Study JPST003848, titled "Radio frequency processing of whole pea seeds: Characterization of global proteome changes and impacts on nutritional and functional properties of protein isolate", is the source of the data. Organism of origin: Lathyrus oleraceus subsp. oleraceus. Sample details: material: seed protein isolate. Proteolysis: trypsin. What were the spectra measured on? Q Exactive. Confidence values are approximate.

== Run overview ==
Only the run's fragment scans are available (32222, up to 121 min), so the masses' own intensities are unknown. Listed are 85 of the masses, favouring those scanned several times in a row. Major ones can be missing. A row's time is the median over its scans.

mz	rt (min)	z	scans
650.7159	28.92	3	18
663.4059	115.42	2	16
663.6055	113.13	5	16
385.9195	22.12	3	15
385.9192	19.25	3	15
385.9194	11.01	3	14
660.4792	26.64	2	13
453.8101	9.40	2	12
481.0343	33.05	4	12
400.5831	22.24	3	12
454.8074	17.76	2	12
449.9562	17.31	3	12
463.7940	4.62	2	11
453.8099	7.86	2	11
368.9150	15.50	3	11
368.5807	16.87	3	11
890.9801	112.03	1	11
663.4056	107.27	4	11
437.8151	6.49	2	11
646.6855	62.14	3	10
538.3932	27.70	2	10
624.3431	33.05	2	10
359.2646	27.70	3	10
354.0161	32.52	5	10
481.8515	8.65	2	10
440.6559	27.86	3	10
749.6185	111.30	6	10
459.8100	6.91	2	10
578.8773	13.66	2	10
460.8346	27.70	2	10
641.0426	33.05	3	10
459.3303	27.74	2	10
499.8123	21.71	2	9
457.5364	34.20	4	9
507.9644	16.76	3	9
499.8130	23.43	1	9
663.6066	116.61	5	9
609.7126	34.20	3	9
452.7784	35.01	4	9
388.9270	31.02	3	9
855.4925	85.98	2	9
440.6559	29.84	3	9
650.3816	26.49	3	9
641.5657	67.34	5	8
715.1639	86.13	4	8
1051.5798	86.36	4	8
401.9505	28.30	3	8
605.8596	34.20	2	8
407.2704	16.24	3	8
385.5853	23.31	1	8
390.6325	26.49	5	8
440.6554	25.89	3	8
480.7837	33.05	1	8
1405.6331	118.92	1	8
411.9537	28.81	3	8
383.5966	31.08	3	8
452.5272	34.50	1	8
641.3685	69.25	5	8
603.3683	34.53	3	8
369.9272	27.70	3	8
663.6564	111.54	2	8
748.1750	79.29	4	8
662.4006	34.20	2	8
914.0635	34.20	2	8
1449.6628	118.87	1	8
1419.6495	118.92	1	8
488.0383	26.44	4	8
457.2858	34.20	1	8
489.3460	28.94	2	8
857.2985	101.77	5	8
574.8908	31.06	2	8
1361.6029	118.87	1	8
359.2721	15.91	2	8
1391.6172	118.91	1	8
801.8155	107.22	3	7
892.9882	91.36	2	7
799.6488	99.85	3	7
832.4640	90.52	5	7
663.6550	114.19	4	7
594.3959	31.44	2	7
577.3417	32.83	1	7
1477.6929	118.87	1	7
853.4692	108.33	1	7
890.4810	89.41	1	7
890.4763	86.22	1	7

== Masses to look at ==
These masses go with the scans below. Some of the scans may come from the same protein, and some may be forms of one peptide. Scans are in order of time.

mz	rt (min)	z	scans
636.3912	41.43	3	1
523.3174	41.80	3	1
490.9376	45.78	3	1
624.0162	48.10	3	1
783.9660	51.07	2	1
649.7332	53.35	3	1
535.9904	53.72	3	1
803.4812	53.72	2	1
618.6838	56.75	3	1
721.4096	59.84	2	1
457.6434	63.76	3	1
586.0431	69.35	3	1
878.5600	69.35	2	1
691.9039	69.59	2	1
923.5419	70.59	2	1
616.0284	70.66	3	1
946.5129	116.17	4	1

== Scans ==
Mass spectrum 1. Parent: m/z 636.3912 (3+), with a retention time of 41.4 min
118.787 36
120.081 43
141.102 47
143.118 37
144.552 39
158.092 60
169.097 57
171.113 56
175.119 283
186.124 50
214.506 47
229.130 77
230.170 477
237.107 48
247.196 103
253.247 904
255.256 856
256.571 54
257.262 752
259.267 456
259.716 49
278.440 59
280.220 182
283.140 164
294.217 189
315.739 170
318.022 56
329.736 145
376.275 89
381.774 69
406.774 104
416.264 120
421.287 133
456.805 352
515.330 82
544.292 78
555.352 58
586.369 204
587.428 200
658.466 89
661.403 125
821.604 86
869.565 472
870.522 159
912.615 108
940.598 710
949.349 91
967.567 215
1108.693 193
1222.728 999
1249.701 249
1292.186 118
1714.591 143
Candidate: (tmt)-K(tmt)APGGAPANVAVGIAR (confidence 0.99)
From: fructokinase (KIW84_021361, A0A9D5B9V1)
Fragment annotation: 175.119 -> y1; 416.264 -> y4; 515.330 -> y5; 586.369 -> y6; 870.522 -> y9; 967.567 -> y10; 1249.701 -> y14; 587.428 -> b1; 294.217 -> b1^2; 658.466 -> b2; 329.736 -> b2^2; 406.774 -> b4^2; 869.565 -> b5; 940.598 -> b6; 1108.693 -> b8; 1222.728 -> b9; 661.403 -> b10^2; 158.092 -> y1-NH3; 229.130 -> y2-NH3; 141.102 -> int AP-CO; 143.118 -> int VA-CO; 169.097 -> int AP; 171.113 -> int VA; 283.140 -> int PAN; 230.170 -> intact tag

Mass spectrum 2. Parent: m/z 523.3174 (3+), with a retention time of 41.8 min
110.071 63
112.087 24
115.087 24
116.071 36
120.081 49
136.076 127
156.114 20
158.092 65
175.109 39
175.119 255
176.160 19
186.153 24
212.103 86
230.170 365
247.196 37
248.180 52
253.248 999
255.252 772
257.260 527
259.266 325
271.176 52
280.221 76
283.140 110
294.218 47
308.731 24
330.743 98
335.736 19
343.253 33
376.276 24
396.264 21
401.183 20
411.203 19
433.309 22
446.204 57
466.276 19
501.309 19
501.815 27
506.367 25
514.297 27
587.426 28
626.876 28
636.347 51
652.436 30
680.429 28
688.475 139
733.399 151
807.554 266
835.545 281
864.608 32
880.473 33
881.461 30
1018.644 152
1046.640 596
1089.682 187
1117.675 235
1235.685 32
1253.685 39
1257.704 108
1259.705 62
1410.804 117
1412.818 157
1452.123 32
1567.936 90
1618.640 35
Candidate: (tmt)-K(tmt)TFPNAYIR (confidence 0.99)
From: Ribulose bisphosphate carboxylase small subunit (KIW84_040443, A0A9D4X7I8)
Fragment annotation: 175.119 -> y1; 636.347 -> y5; 733.399 -> y6; 880.473 -> y7; 587.426 -> b1; 294.218 -> b1^2; 688.475 -> b2; 835.545 -> b3; 1046.640 -> b5; 1117.675 -> b6; 158.092 -> y1-NH3; 271.176 -> y2-NH3; 335.736 -> b2-H2O^2; 807.554 -> a3; 1018.644 -> a5; 1089.682 -> a6; 1567.936 -> precursor; 283.140 -> int PNA; 446.204 -> int PNAY; 112.087 -> R-NH3 immonium; 120.081 -> F immonium; 136.076 -> Y immonium; 230.170 -> intact tag

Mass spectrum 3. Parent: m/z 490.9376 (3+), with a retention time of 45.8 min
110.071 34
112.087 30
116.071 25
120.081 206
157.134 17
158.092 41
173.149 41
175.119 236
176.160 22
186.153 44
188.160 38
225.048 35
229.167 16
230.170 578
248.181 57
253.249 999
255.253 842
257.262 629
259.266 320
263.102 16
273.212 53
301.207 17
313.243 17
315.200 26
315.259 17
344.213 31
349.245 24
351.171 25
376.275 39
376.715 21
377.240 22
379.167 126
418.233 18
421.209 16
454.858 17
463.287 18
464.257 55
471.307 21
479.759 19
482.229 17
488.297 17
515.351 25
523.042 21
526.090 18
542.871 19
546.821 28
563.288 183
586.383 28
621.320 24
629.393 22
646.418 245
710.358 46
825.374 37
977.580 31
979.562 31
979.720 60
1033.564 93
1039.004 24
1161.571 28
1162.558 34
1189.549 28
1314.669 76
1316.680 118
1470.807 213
Candidate: [+229.1629]-C[+45.9877]LAFDNK[+229.1629]R (confidence 0.90)
From: Ribulose bisphosphate carboxylase small subunit (KIW84_040443, A0A9D4X7I8)
Fragment annotation: 175.119 -> y1; 646.418 -> y3; 546.821 -> y7^2; 379.167 -> b1; 563.288 -> b3; 710.358 -> b4; 158.092 -> y1-NH3; 515.351 -> y2-NH3; 629.393 -> y3-NH3; 315.200 -> y3-NH3^2; 351.171 -> a1; 464.257 -> a2; 112.087 -> R-NH3 immonium; 120.081 -> F immonium; 230.170 -> intact tag

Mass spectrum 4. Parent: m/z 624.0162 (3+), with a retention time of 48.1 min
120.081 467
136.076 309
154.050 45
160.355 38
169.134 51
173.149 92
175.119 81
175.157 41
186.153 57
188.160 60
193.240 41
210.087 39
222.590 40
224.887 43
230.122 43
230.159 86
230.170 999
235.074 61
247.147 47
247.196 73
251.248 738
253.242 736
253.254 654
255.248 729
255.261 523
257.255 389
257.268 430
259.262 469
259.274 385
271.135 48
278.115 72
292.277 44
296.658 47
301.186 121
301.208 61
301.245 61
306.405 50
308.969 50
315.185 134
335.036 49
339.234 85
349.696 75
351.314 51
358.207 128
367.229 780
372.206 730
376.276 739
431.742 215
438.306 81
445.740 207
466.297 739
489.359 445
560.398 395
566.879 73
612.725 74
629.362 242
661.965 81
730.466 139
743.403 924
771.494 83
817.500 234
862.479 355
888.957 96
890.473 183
Candidate: (tmt)-HVYNFVSSM(ox)ALK(tmt) (confidence 0.99)
From: (+)-6a-hydroxymaackiain 3-O-methyltransferase 1 (HMM1, O24305)
Fragment annotation: 376.276 -> y1; 489.359 -> y2; 560.398 -> y3; 367.229 -> b1; 466.297 -> b2; 629.362 -> b3; 315.185 -> b3^2; 743.403 -> b4; 372.206 -> b4^2; 890.473 -> b5; 445.740 -> b5^2; 730.466 -> y5-CH4SO; 817.500 -> y6-CH4SO; 339.234 -> a1; 438.306 -> a2; 862.479 -> a5; 235.074 -> int SM(ox); 278.115 -> int YN; 120.081 -> F immonium; 136.076 -> Y immonium; 230.170 -> intact tag

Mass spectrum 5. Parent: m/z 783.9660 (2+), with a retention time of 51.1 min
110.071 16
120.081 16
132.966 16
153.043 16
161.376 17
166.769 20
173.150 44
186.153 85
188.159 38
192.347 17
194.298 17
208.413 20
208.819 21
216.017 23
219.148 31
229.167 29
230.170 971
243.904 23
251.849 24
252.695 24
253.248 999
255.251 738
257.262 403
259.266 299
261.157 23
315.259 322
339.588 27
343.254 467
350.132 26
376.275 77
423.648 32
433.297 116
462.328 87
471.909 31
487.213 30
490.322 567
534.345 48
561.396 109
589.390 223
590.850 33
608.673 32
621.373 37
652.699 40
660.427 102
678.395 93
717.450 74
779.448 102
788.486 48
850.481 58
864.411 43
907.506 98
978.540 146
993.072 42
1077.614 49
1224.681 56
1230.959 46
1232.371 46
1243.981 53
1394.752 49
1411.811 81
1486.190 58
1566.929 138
Candidate: (tmt)-IFVAGATGSTGK(tmt) (confidence 0.99)
From: NAD(P)-binding domain-containing protein (KIW84_041239, A0A9D4X7J3)
Fragment annotation: 376.275 -> y1; 433.297 -> y2; 534.345 -> y3; 621.373 -> y4; 678.395 -> y5; 779.448 -> y6; 850.481 -> y7; 907.506 -> y8; 978.540 -> y9; 1077.614 -> y10; 1224.681 -> y11; 343.254 -> b1; 490.322 -> b2; 589.390 -> b3; 660.427 -> b4; 717.450 -> b5; 788.486 -> b6; 315.259 -> a1; 462.328 -> a2; 561.396 -> a3; 1566.929 -> precursor; 120.081 -> F immonium; 230.170 -> intact tag

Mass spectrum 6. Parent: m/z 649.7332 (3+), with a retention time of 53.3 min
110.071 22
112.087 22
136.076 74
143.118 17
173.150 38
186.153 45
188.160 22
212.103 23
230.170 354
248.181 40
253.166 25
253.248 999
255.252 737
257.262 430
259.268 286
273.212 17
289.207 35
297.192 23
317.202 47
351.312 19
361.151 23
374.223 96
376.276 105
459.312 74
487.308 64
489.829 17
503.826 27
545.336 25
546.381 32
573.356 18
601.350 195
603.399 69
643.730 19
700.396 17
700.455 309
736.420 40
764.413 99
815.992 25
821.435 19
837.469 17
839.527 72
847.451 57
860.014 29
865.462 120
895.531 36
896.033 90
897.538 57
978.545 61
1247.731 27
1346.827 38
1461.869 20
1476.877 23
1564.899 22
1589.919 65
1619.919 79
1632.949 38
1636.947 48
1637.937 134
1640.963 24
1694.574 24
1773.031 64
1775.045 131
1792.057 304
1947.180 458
Candidate: (tmt)-SGINYTIIRPGGLK(tmt) (confidence 0.99)
From: NAD(P)-binding domain-containing protein (KIW84_041239, A0A9D4X7J3)
Fragment annotation: 376.276 -> y1; 546.381 -> y3; 603.399 -> y4; 700.455 -> y5; 1346.827 -> y10; 815.992 -> y13^2; 317.202 -> b1; 374.223 -> b2; 487.308 -> b3; 601.350 -> b4; 764.413 -> b5; 865.462 -> b6; 978.545 -> b7; 1247.731 -> b9; 839.527 -> y6-NH3; 847.451 -> b6-H2O; 289.207 -> a1; 459.312 -> a3; 573.356 -> a4; 736.420 -> a5; 837.469 -> a6; 643.730 -> precursor-H2O^3; 1947.180 -> precursor; 212.103 -> int PGG; 112.087 -> R-NH3 immonium; 136.076 -> Y immonium; 230.170 -> intact tag

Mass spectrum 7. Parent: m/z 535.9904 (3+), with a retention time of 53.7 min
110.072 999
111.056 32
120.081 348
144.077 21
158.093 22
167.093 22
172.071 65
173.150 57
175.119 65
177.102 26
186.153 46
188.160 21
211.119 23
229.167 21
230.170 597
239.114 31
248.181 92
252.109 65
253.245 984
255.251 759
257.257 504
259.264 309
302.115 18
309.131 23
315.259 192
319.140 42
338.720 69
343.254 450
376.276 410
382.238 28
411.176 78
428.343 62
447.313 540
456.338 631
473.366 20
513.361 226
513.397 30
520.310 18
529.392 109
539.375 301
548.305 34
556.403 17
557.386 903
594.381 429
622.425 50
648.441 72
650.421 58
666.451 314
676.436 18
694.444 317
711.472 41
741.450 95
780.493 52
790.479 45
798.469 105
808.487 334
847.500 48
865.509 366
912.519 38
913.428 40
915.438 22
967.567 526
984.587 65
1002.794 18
Candidate: (tmt)-LLTHNGFFAK(tmt) (confidence 0.99)
From: (+)-6a-hydroxymaackiain 3-O-methyltransferase 1 (HMM1, O24305) (or a close relative)
Fragment annotation: 376.276 -> y1; 447.313 -> y2; 594.381 -> y3; 741.450 -> y4; 798.469 -> y5; 912.519 -> y6; 343.254 -> b1; 456.338 -> b2; 557.386 -> b3; 694.444 -> b4; 808.487 -> b5; 865.509 -> b6; 539.375 -> b3-H2O; 676.436 -> b4-H2O; 338.720 -> b4-H2O^2; 790.479 -> b5-H2O; 847.500 -> b6-H2O; 315.259 -> a1; 428.343 -> a2; 529.392 -> a3; 666.451 -> a4; 780.493 -> a5; 144.077 -> int NG-CO; 172.071 -> int NG; 211.119 -> int TH-CO; 239.114 -> int TH; 252.109 -> int HN; 309.131 -> int HNG; 319.140 -> int NGF; 110.072 -> H immonium; 120.081 -> F immonium; 230.170 -> intact tag

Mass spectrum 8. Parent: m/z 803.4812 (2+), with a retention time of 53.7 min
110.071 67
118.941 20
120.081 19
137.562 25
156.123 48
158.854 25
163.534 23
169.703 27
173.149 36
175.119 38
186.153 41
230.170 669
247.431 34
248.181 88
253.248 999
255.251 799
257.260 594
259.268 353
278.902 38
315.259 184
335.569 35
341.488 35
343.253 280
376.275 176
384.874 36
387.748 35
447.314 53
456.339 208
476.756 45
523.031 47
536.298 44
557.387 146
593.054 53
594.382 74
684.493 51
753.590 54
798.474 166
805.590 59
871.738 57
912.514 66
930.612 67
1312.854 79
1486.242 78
Same neutral mass as scan 7, at another charge and at about the same time. The peaks in common include that scan's b1, b2, b3, y1, y2, y3, y5 and y6.
Candidate: (tmt)-LLTHNGFFAK(tmt) (confidence 0.99)
From: (+)-6a-hydroxymaackiain 3-O-methyltransferase 1 (HMM1, O24305) (or a close relative)
Fragment annotation: 376.275 -> y1; 447.314 -> y2; 594.382 -> y3; 798.474 -> y5; 912.514 -> y6; 343.253 -> b1; 456.339 -> b2; 557.387 -> b3; 315.259 -> a1; 110.071 -> H immonium; 120.081 -> F immonium; 230.170 -> intact tag

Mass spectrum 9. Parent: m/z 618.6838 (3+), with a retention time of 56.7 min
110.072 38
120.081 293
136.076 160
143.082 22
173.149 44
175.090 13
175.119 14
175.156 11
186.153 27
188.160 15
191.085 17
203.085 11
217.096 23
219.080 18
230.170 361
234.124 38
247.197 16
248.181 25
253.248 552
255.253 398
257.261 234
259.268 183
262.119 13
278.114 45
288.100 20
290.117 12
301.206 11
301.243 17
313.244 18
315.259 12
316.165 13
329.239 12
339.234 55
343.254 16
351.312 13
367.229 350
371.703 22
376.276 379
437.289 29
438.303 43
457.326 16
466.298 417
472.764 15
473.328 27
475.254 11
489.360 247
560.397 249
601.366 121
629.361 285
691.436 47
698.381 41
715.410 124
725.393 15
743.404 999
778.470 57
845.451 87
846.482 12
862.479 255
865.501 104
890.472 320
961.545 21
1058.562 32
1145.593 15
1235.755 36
Compared with scan 4, this peptide measures about 16.00 Da lighter. Recurring here: that scan's b1, b2, b3, b4, b5, y1, y2 and y3.
Candidate: (tmt)-HVYNFVSSMALK(tmt) (confidence 0.99)
From: (+)-6a-hydroxymaackiain 3-O-methyltransferase 1 (HMM1, O24305)
Fragment annotation: 376.276 -> y1; 489.360 -> y2; 560.397 -> y3; 691.436 -> y4; 778.470 -> y5; 865.501 -> y6; 367.229 -> b1; 466.298 -> b2; 629.361 -> b3; 743.404 -> b4; 890.472 -> b5; 725.393 -> b4-H2O; 1058.562 -> b7-H2O; 1145.593 -> b8-H2O; 339.234 -> a1; 438.303 -> a2; 601.366 -> a3; 715.410 -> a4; 862.479 -> a5; 175.090 -> int MA-CO; 191.085 -> int SM-CO; 203.085 -> int MA; 219.080 -> int SM; 234.124 -> int NF-CO; 262.119 -> int NF; 278.114 -> int YN; 290.117 -> int SMA; 110.072 -> H immonium; 120.081 -> F immonium; 136.076 -> Y immonium; 230.170 -> intact tag

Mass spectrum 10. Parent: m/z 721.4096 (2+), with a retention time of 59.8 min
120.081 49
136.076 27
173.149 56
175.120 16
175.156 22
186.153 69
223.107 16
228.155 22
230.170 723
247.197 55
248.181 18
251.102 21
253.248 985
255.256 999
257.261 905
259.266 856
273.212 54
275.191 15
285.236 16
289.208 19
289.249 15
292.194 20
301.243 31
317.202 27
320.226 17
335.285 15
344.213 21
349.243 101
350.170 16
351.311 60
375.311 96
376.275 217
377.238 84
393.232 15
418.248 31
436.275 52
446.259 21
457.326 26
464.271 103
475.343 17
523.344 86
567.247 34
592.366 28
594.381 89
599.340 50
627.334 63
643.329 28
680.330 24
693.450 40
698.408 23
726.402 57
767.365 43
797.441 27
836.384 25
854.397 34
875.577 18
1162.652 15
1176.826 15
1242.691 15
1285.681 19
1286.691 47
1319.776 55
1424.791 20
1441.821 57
Candidate: [+229.1629]-STC[+45.9877]LSSLVK[+229.1629] (confidence 0.90)
From: (+)-6a-hydroxymaackiain 3-O-methyltransferase 1 (HMM1, O24305)
Fragment annotation: 376.275 -> y1; 475.343 -> y2; 875.577 -> y6; 317.202 -> b1; 418.248 -> b2; 567.247 -> b3; 680.330 -> b4; 767.365 -> b5; 854.397 -> b6; 836.384 -> b6-H2O; 289.208 -> a1; 1441.821 -> precursor; 230.170 -> intact tag

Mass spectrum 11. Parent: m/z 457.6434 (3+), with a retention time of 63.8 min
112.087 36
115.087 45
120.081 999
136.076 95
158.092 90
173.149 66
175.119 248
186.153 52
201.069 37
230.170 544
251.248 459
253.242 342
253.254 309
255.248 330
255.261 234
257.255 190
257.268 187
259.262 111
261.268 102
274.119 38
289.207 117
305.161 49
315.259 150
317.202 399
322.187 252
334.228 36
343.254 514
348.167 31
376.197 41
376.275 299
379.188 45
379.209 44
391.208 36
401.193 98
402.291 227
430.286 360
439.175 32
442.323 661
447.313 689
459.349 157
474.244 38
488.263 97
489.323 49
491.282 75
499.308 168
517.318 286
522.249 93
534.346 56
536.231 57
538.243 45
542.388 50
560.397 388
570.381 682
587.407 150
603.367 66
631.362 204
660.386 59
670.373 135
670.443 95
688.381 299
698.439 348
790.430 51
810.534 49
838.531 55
Candidate: (tmt)-IVQQLLAK(tmt) (confidence 0.99)
From: NAD(P)-binding domain-containing protein (KIW84_041239, A0A9D4X7J3)
Fragment annotation: 376.275 -> y1; 447.313 -> y2; 560.397 -> y3; 343.254 -> b1; 442.323 -> b2; 570.381 -> b3; 698.439 -> b4; 430.286 -> y2-NH3; 315.259 -> a1; 542.388 -> a3; 670.443 -> a4; 230.170 -> intact tag

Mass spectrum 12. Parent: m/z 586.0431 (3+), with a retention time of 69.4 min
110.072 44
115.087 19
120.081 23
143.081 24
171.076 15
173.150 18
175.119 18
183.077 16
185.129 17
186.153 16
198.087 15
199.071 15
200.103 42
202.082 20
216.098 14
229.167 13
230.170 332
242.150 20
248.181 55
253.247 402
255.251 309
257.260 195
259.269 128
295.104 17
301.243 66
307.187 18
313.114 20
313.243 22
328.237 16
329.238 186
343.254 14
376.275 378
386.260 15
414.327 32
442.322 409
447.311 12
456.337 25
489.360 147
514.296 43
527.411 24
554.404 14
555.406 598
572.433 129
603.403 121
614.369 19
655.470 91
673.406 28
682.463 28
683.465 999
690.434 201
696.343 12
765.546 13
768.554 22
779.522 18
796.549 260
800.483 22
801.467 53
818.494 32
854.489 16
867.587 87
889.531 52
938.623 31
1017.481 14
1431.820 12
Candidate: (tmt)-VILQLAAQSNLK(tmt) (confidence 0.99)
From: aldehyde dehydrogenase (NAD(+)) (KIW84_043710, A0A9D5APG0)
Fragment annotation: 376.275 -> y1; 489.360 -> y2; 603.403 -> y3; 690.434 -> y4; 818.494 -> y5; 889.531 -> y6; 329.238 -> b1; 442.322 -> b2; 555.406 -> b3; 683.465 -> b4; 796.549 -> b5; 867.587 -> b6; 938.623 -> b7; 673.406 -> y4-NH3; 800.483 -> y5-H2O; 801.467 -> y5-NH3; 779.522 -> b5-NH3; 301.243 -> a1; 414.327 -> a2; 527.411 -> a3; 655.470 -> a4; 768.554 -> a5; 115.087 -> int AA-CO; 143.081 -> int AA; 185.129 -> int LA; 198.087 -> int QS-H2O; 200.103 -> int AQ; 202.082 -> int SN; 216.098 -> int QS; 242.150 -> int LQ; 230.170 -> intact tag

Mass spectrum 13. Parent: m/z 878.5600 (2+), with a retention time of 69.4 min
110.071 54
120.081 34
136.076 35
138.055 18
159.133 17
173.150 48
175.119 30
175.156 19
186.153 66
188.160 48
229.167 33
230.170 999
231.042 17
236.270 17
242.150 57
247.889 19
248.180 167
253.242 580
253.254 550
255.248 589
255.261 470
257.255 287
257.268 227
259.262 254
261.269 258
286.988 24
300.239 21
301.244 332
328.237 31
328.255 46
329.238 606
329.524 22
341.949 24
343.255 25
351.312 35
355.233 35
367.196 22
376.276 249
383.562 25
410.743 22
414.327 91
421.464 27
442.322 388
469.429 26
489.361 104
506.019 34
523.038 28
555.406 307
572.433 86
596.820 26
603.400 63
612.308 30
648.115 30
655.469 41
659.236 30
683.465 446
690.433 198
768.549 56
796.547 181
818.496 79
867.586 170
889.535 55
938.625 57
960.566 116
Same neutral mass as scan 12, in a different charge state and at about the same time. The peaks in common include that scan's b6, b7, y1, y2, y3, y4, y5 and y6.
Candidate: (tmt)-VILQLAAQSNLK(tmt) (confidence 0.99)
From: aldehyde dehydrogenase (NAD(+)) (KIW84_043710, A0A9D5APG0)
Fragment annotation: 376.276 -> y1; 489.361 -> y2; 603.400 -> y3; 690.433 -> y4; 818.496 -> y5; 889.535 -> y6; 960.566 -> y7; 329.238 -> b1; 442.322 -> b2; 555.406 -> b3; 683.465 -> b4; 796.547 -> b5; 867.586 -> b6; 938.625 -> b7; 301.244 -> a1; 414.327 -> a2; 655.469 -> a4; 768.549 -> a5; 355.233 -> int ILQ; 230.170 -> intact tag

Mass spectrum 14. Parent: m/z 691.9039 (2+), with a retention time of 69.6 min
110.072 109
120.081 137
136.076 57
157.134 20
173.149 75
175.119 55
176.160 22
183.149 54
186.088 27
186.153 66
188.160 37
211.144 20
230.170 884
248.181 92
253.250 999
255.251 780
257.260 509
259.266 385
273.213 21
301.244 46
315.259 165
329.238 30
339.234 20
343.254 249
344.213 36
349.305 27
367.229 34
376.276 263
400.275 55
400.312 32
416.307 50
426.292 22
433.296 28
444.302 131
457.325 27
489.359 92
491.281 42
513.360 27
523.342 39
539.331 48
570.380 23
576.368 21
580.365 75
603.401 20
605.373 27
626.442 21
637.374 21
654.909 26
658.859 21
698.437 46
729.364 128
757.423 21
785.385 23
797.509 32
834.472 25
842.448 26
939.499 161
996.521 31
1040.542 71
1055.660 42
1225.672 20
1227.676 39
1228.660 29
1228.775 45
Candidate: [+229.1629]-ITPIC[+45.9877]GFK[+229.1629] (confidence 0.90)
From: (+)-6a-hydroxymaackiain 3-O-methyltransferase 1 (HMM1, O24305) (or a close relative)
Fragment annotation: 376.276 -> y1; 523.342 -> y2; 580.365 -> y3; 729.364 -> y4; 842.448 -> y5; 939.499 -> y6; 1040.542 -> y7; 343.254 -> b1; 444.302 -> b2; 426.292 -> b2-H2O; 315.259 -> a1; 416.307 -> a2; 513.360 -> a3; 120.081 -> F immonium; 230.170 -> intact tag
Probable co-eluting peptide: (tmt)-VAIGQVLLSVR [z=2] - 175.119 -> y1; 400.275 -> b2; 570.380 -> b4; 698.437 -> b5; 797.509 -> b6; 1055.660 -> y10

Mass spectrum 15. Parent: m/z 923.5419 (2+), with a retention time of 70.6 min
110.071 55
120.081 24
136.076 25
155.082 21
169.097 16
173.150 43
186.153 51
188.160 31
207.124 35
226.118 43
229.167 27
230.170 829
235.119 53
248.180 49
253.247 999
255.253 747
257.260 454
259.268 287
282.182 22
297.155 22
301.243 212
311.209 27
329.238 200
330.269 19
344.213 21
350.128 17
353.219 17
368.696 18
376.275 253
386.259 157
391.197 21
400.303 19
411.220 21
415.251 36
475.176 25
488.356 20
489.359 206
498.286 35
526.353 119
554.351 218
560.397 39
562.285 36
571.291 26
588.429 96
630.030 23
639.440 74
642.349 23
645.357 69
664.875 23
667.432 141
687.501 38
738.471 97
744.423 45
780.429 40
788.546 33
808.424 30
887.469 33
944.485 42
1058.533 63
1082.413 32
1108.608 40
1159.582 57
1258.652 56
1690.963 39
Candidate: [+229.1629]-VGPALAC[+45.9877]GNTVVLK[+229.1629] (confidence 0.90)
From: aldehyde dehydrogenase (NAD(+)) (KIW84_043710, A0A9D5APG0)
Fragment annotation: 376.275 -> y1; 489.359 -> y2; 588.429 -> y3; 687.501 -> y4; 788.546 -> y5; 1108.608 -> y8; 329.238 -> b1; 386.259 -> b2; 554.351 -> b4; 667.432 -> b5; 738.471 -> b6; 887.469 -> b7; 944.485 -> b8; 1058.533 -> b9; 1159.582 -> b10; 1258.652 -> b11; 301.243 -> a1; 526.353 -> a4; 639.440 -> a5; 226.118 -> int GPA; 282.182 -> int PAL; 353.219 -> int PALA; 230.170 -> intact tag

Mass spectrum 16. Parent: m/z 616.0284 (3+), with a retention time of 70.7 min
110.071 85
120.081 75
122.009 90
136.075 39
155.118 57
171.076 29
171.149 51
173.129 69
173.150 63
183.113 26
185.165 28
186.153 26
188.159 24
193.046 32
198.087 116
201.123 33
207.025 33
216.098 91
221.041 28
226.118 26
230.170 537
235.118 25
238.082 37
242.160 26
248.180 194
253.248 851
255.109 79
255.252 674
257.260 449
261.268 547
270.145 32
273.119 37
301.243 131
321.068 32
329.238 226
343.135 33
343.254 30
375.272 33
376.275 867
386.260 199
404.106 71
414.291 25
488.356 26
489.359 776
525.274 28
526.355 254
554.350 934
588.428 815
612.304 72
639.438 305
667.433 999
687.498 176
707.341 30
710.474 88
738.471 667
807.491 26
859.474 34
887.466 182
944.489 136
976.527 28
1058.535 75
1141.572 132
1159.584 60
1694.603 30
Same neutral mass as scan 15, in a different charge state and at about the same time. Shared peaks include scan 15's b7, b8, b9, b10, y1, y2, y3 and y4.
Candidate: [+229.1629]-VGPALAC[+45.9877]GNTVVLK[+229.1629] (confidence 0.90)
From: aldehyde dehydrogenase (NAD(+)) (KIW84_043710, A0A9D5APG0)
Fragment annotation: 376.275 -> y1; 489.359 -> y2; 588.428 -> y3; 687.498 -> y4; 329.238 -> b1; 386.260 -> b2; 554.350 -> b4; 667.433 -> b5; 738.471 -> b6; 887.466 -> b7; 944.489 -> b8; 1058.535 -> b9; 1159.584 -> b10; 1141.572 -> b10-H2O; 301.243 -> a1; 526.355 -> a4; 639.438 -> a5; 710.474 -> a6; 859.474 -> a7; 173.129 -> int TV-CO; 183.113 -> int TV-H2O; 193.046 -> int AC[+45.9877]-CO; 198.087 -> int NT-H2O; 201.123 -> int TV; 207.025 -> int C[+45.9877]G; 216.098 -> int NT; 221.041 -> int AC[+45.9877]; 226.118 -> int GPA; 255.109 -> int GNT-H2O; 273.119 -> int GNT; 321.068 -> int C[+45.9877]GN; 230.170 -> intact tag

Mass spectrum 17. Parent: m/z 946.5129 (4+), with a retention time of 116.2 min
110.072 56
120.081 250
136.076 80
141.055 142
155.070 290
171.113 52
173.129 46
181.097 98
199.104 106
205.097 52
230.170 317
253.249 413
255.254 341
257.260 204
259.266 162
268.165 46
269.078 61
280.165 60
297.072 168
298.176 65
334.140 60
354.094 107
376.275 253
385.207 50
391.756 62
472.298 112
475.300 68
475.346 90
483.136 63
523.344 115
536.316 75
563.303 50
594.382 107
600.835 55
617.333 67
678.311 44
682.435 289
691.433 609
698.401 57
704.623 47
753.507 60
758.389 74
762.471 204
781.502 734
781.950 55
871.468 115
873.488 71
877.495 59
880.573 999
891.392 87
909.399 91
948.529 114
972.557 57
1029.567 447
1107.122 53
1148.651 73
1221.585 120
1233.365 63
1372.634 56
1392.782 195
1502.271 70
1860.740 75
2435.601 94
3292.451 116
Candidate: [+229.1629]-ELPLVVC[+45.9877]FGEMLIDFVPTVSGLSLADAPAFK[+229.1629] (confidence 0.90)
From: fructokinase (KIW84_021361, A0A9D5B9V1)
Fragment annotation: 376.275 -> y1; 523.344 -> y2; 594.382 -> y3; 691.433 -> y4; 762.471 -> y5; 877.495 -> y6; 948.529 -> y7; 1148.651 -> y9; 472.298 -> b2; 682.435 -> b4; 781.502 -> b5; 880.573 -> b6; 1029.567 -> b7; 753.507 -> a5; 171.113 -> int GL; 205.097 -> int FG; 269.078 -> int C[+45.9877]F-CO; 280.165 -> int VPT-H2O; 297.072 -> int C[+45.9877]F; 298.176 -> int VPT; 334.140 -> int FGE; 354.094 -> int C[+45.9877]FG; 385.207 -> int PTVS; 483.136 -> int C[+45.9877]FGE; 120.081 -> F immonium; 230.170 -> intact tag

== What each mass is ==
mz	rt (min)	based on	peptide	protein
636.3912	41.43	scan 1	(tmt)-K(tmt)APGGAPANVAVGIAR	fructokinase (A0A9D5B9V1)
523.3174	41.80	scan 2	(tmt)-K(tmt)TFPNAYIR	Ribulose bisphosphate carboxylase small subunit (A0A9D4X7I8)
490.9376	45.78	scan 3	[+229.1629]-C[+45.9877]LAFDNK[+229.1629]R	Ribulose bisphosphate carboxylase small subunit (A0A9D4X7I8)
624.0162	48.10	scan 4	(tmt)-HVYNFVSSM(ox)ALK(tmt)	HMM1
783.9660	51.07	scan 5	(tmt)-IFVAGATGSTGK(tmt)	NAD(P)-binding domain-containing protein (A0A9D4X7J3)
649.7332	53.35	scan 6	(tmt)-SGINYTIIRPGGLK(tmt)	NAD(P)-binding domain-containing protein (A0A9D4X7J3)
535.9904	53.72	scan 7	(tmt)-LLTHNGFFAK(tmt)	HMM1 (or a close relative)
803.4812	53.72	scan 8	(tmt)-LLTHNGFFAK(tmt)	HMM1 (or a close relative)
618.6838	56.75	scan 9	(tmt)-HVYNFVSSMALK(tmt)	HMM1
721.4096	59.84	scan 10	[+229.1629]-STC[+45.9877]LSSLVK[+229.1629]	HMM1
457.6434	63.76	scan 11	(tmt)-IVQQLLAK(tmt)	NAD(P)-binding domain-containing protein (A0A9D4X7J3)
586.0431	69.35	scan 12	(tmt)-VILQLAAQSNLK(tmt)	aldehyde dehydrogenase (NAD(+)) (A0A9D5APG0)
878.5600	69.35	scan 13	(tmt)-VILQLAAQSNLK(tmt)	aldehyde dehydrogenase (NAD(+)) (A0A9D5APG0)
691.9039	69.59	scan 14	[+229.1629]-ITPIC[+45.9877]GFK[+229.1629]	HMM1 (or a close relative)
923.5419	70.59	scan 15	[+229.1629]-VGPALAC[+45.9877]GNTVVLK[+229.1629]	aldehyde dehydrogenase (NAD(+)) (A0A9D5APG0)
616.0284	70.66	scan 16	[+229.1629]-VGPALAC[+45.9877]GNTVVLK[+229.1629]	aldehyde dehydrogenase (NAD(+)) (A0A9D5APG0)
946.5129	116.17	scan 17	[+229.1629]-ELPLVVC[+45.9877]FGEMLIDFVPTVSGLSLADAPAFK[+229.1629]	fructokinase (A0A9D5B9V1)

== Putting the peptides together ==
- Scans 1 and 17: 2 peptides of fructokinase (KIW84_021361, A0A9D5B9V1). These scans cover residues 63-109 of its 385 residues.
- Scans 2 and 3: 2 peptides of Ribulose bisphosphate carboxylase small subunit (KIW84_040443, A0A9D4X7I8). These scans cover residues 157-173 of its 189 residues.
- Scans 4, 7, 8, 9, 10 and 14: 4 peptides of (+)-6a-hydroxymaackiain 3-O-methyltransferase 1 (HMM1, O24305). These scans cover residues 23-34, 77-86, 114-122 and 346-353 of its 360 residues. 2 of the peptides could also come from a close relative.
- Scans 5, 6 and 11: 3 peptides of NAD(P)-binding domain-containing protein (KIW84_041239, A0A9D4X7J3). These scans cover residues 59-70, 72-79 and 211-224 of its 291 residues.
- Scans 12, 13, 15 and 16: 2 peptides of aldehyde dehydrogenase (NAD(+)) (KIW84_043710, A0A9D5APG0). These scans cover residues 219-232 and 292-303 of its 541 residues.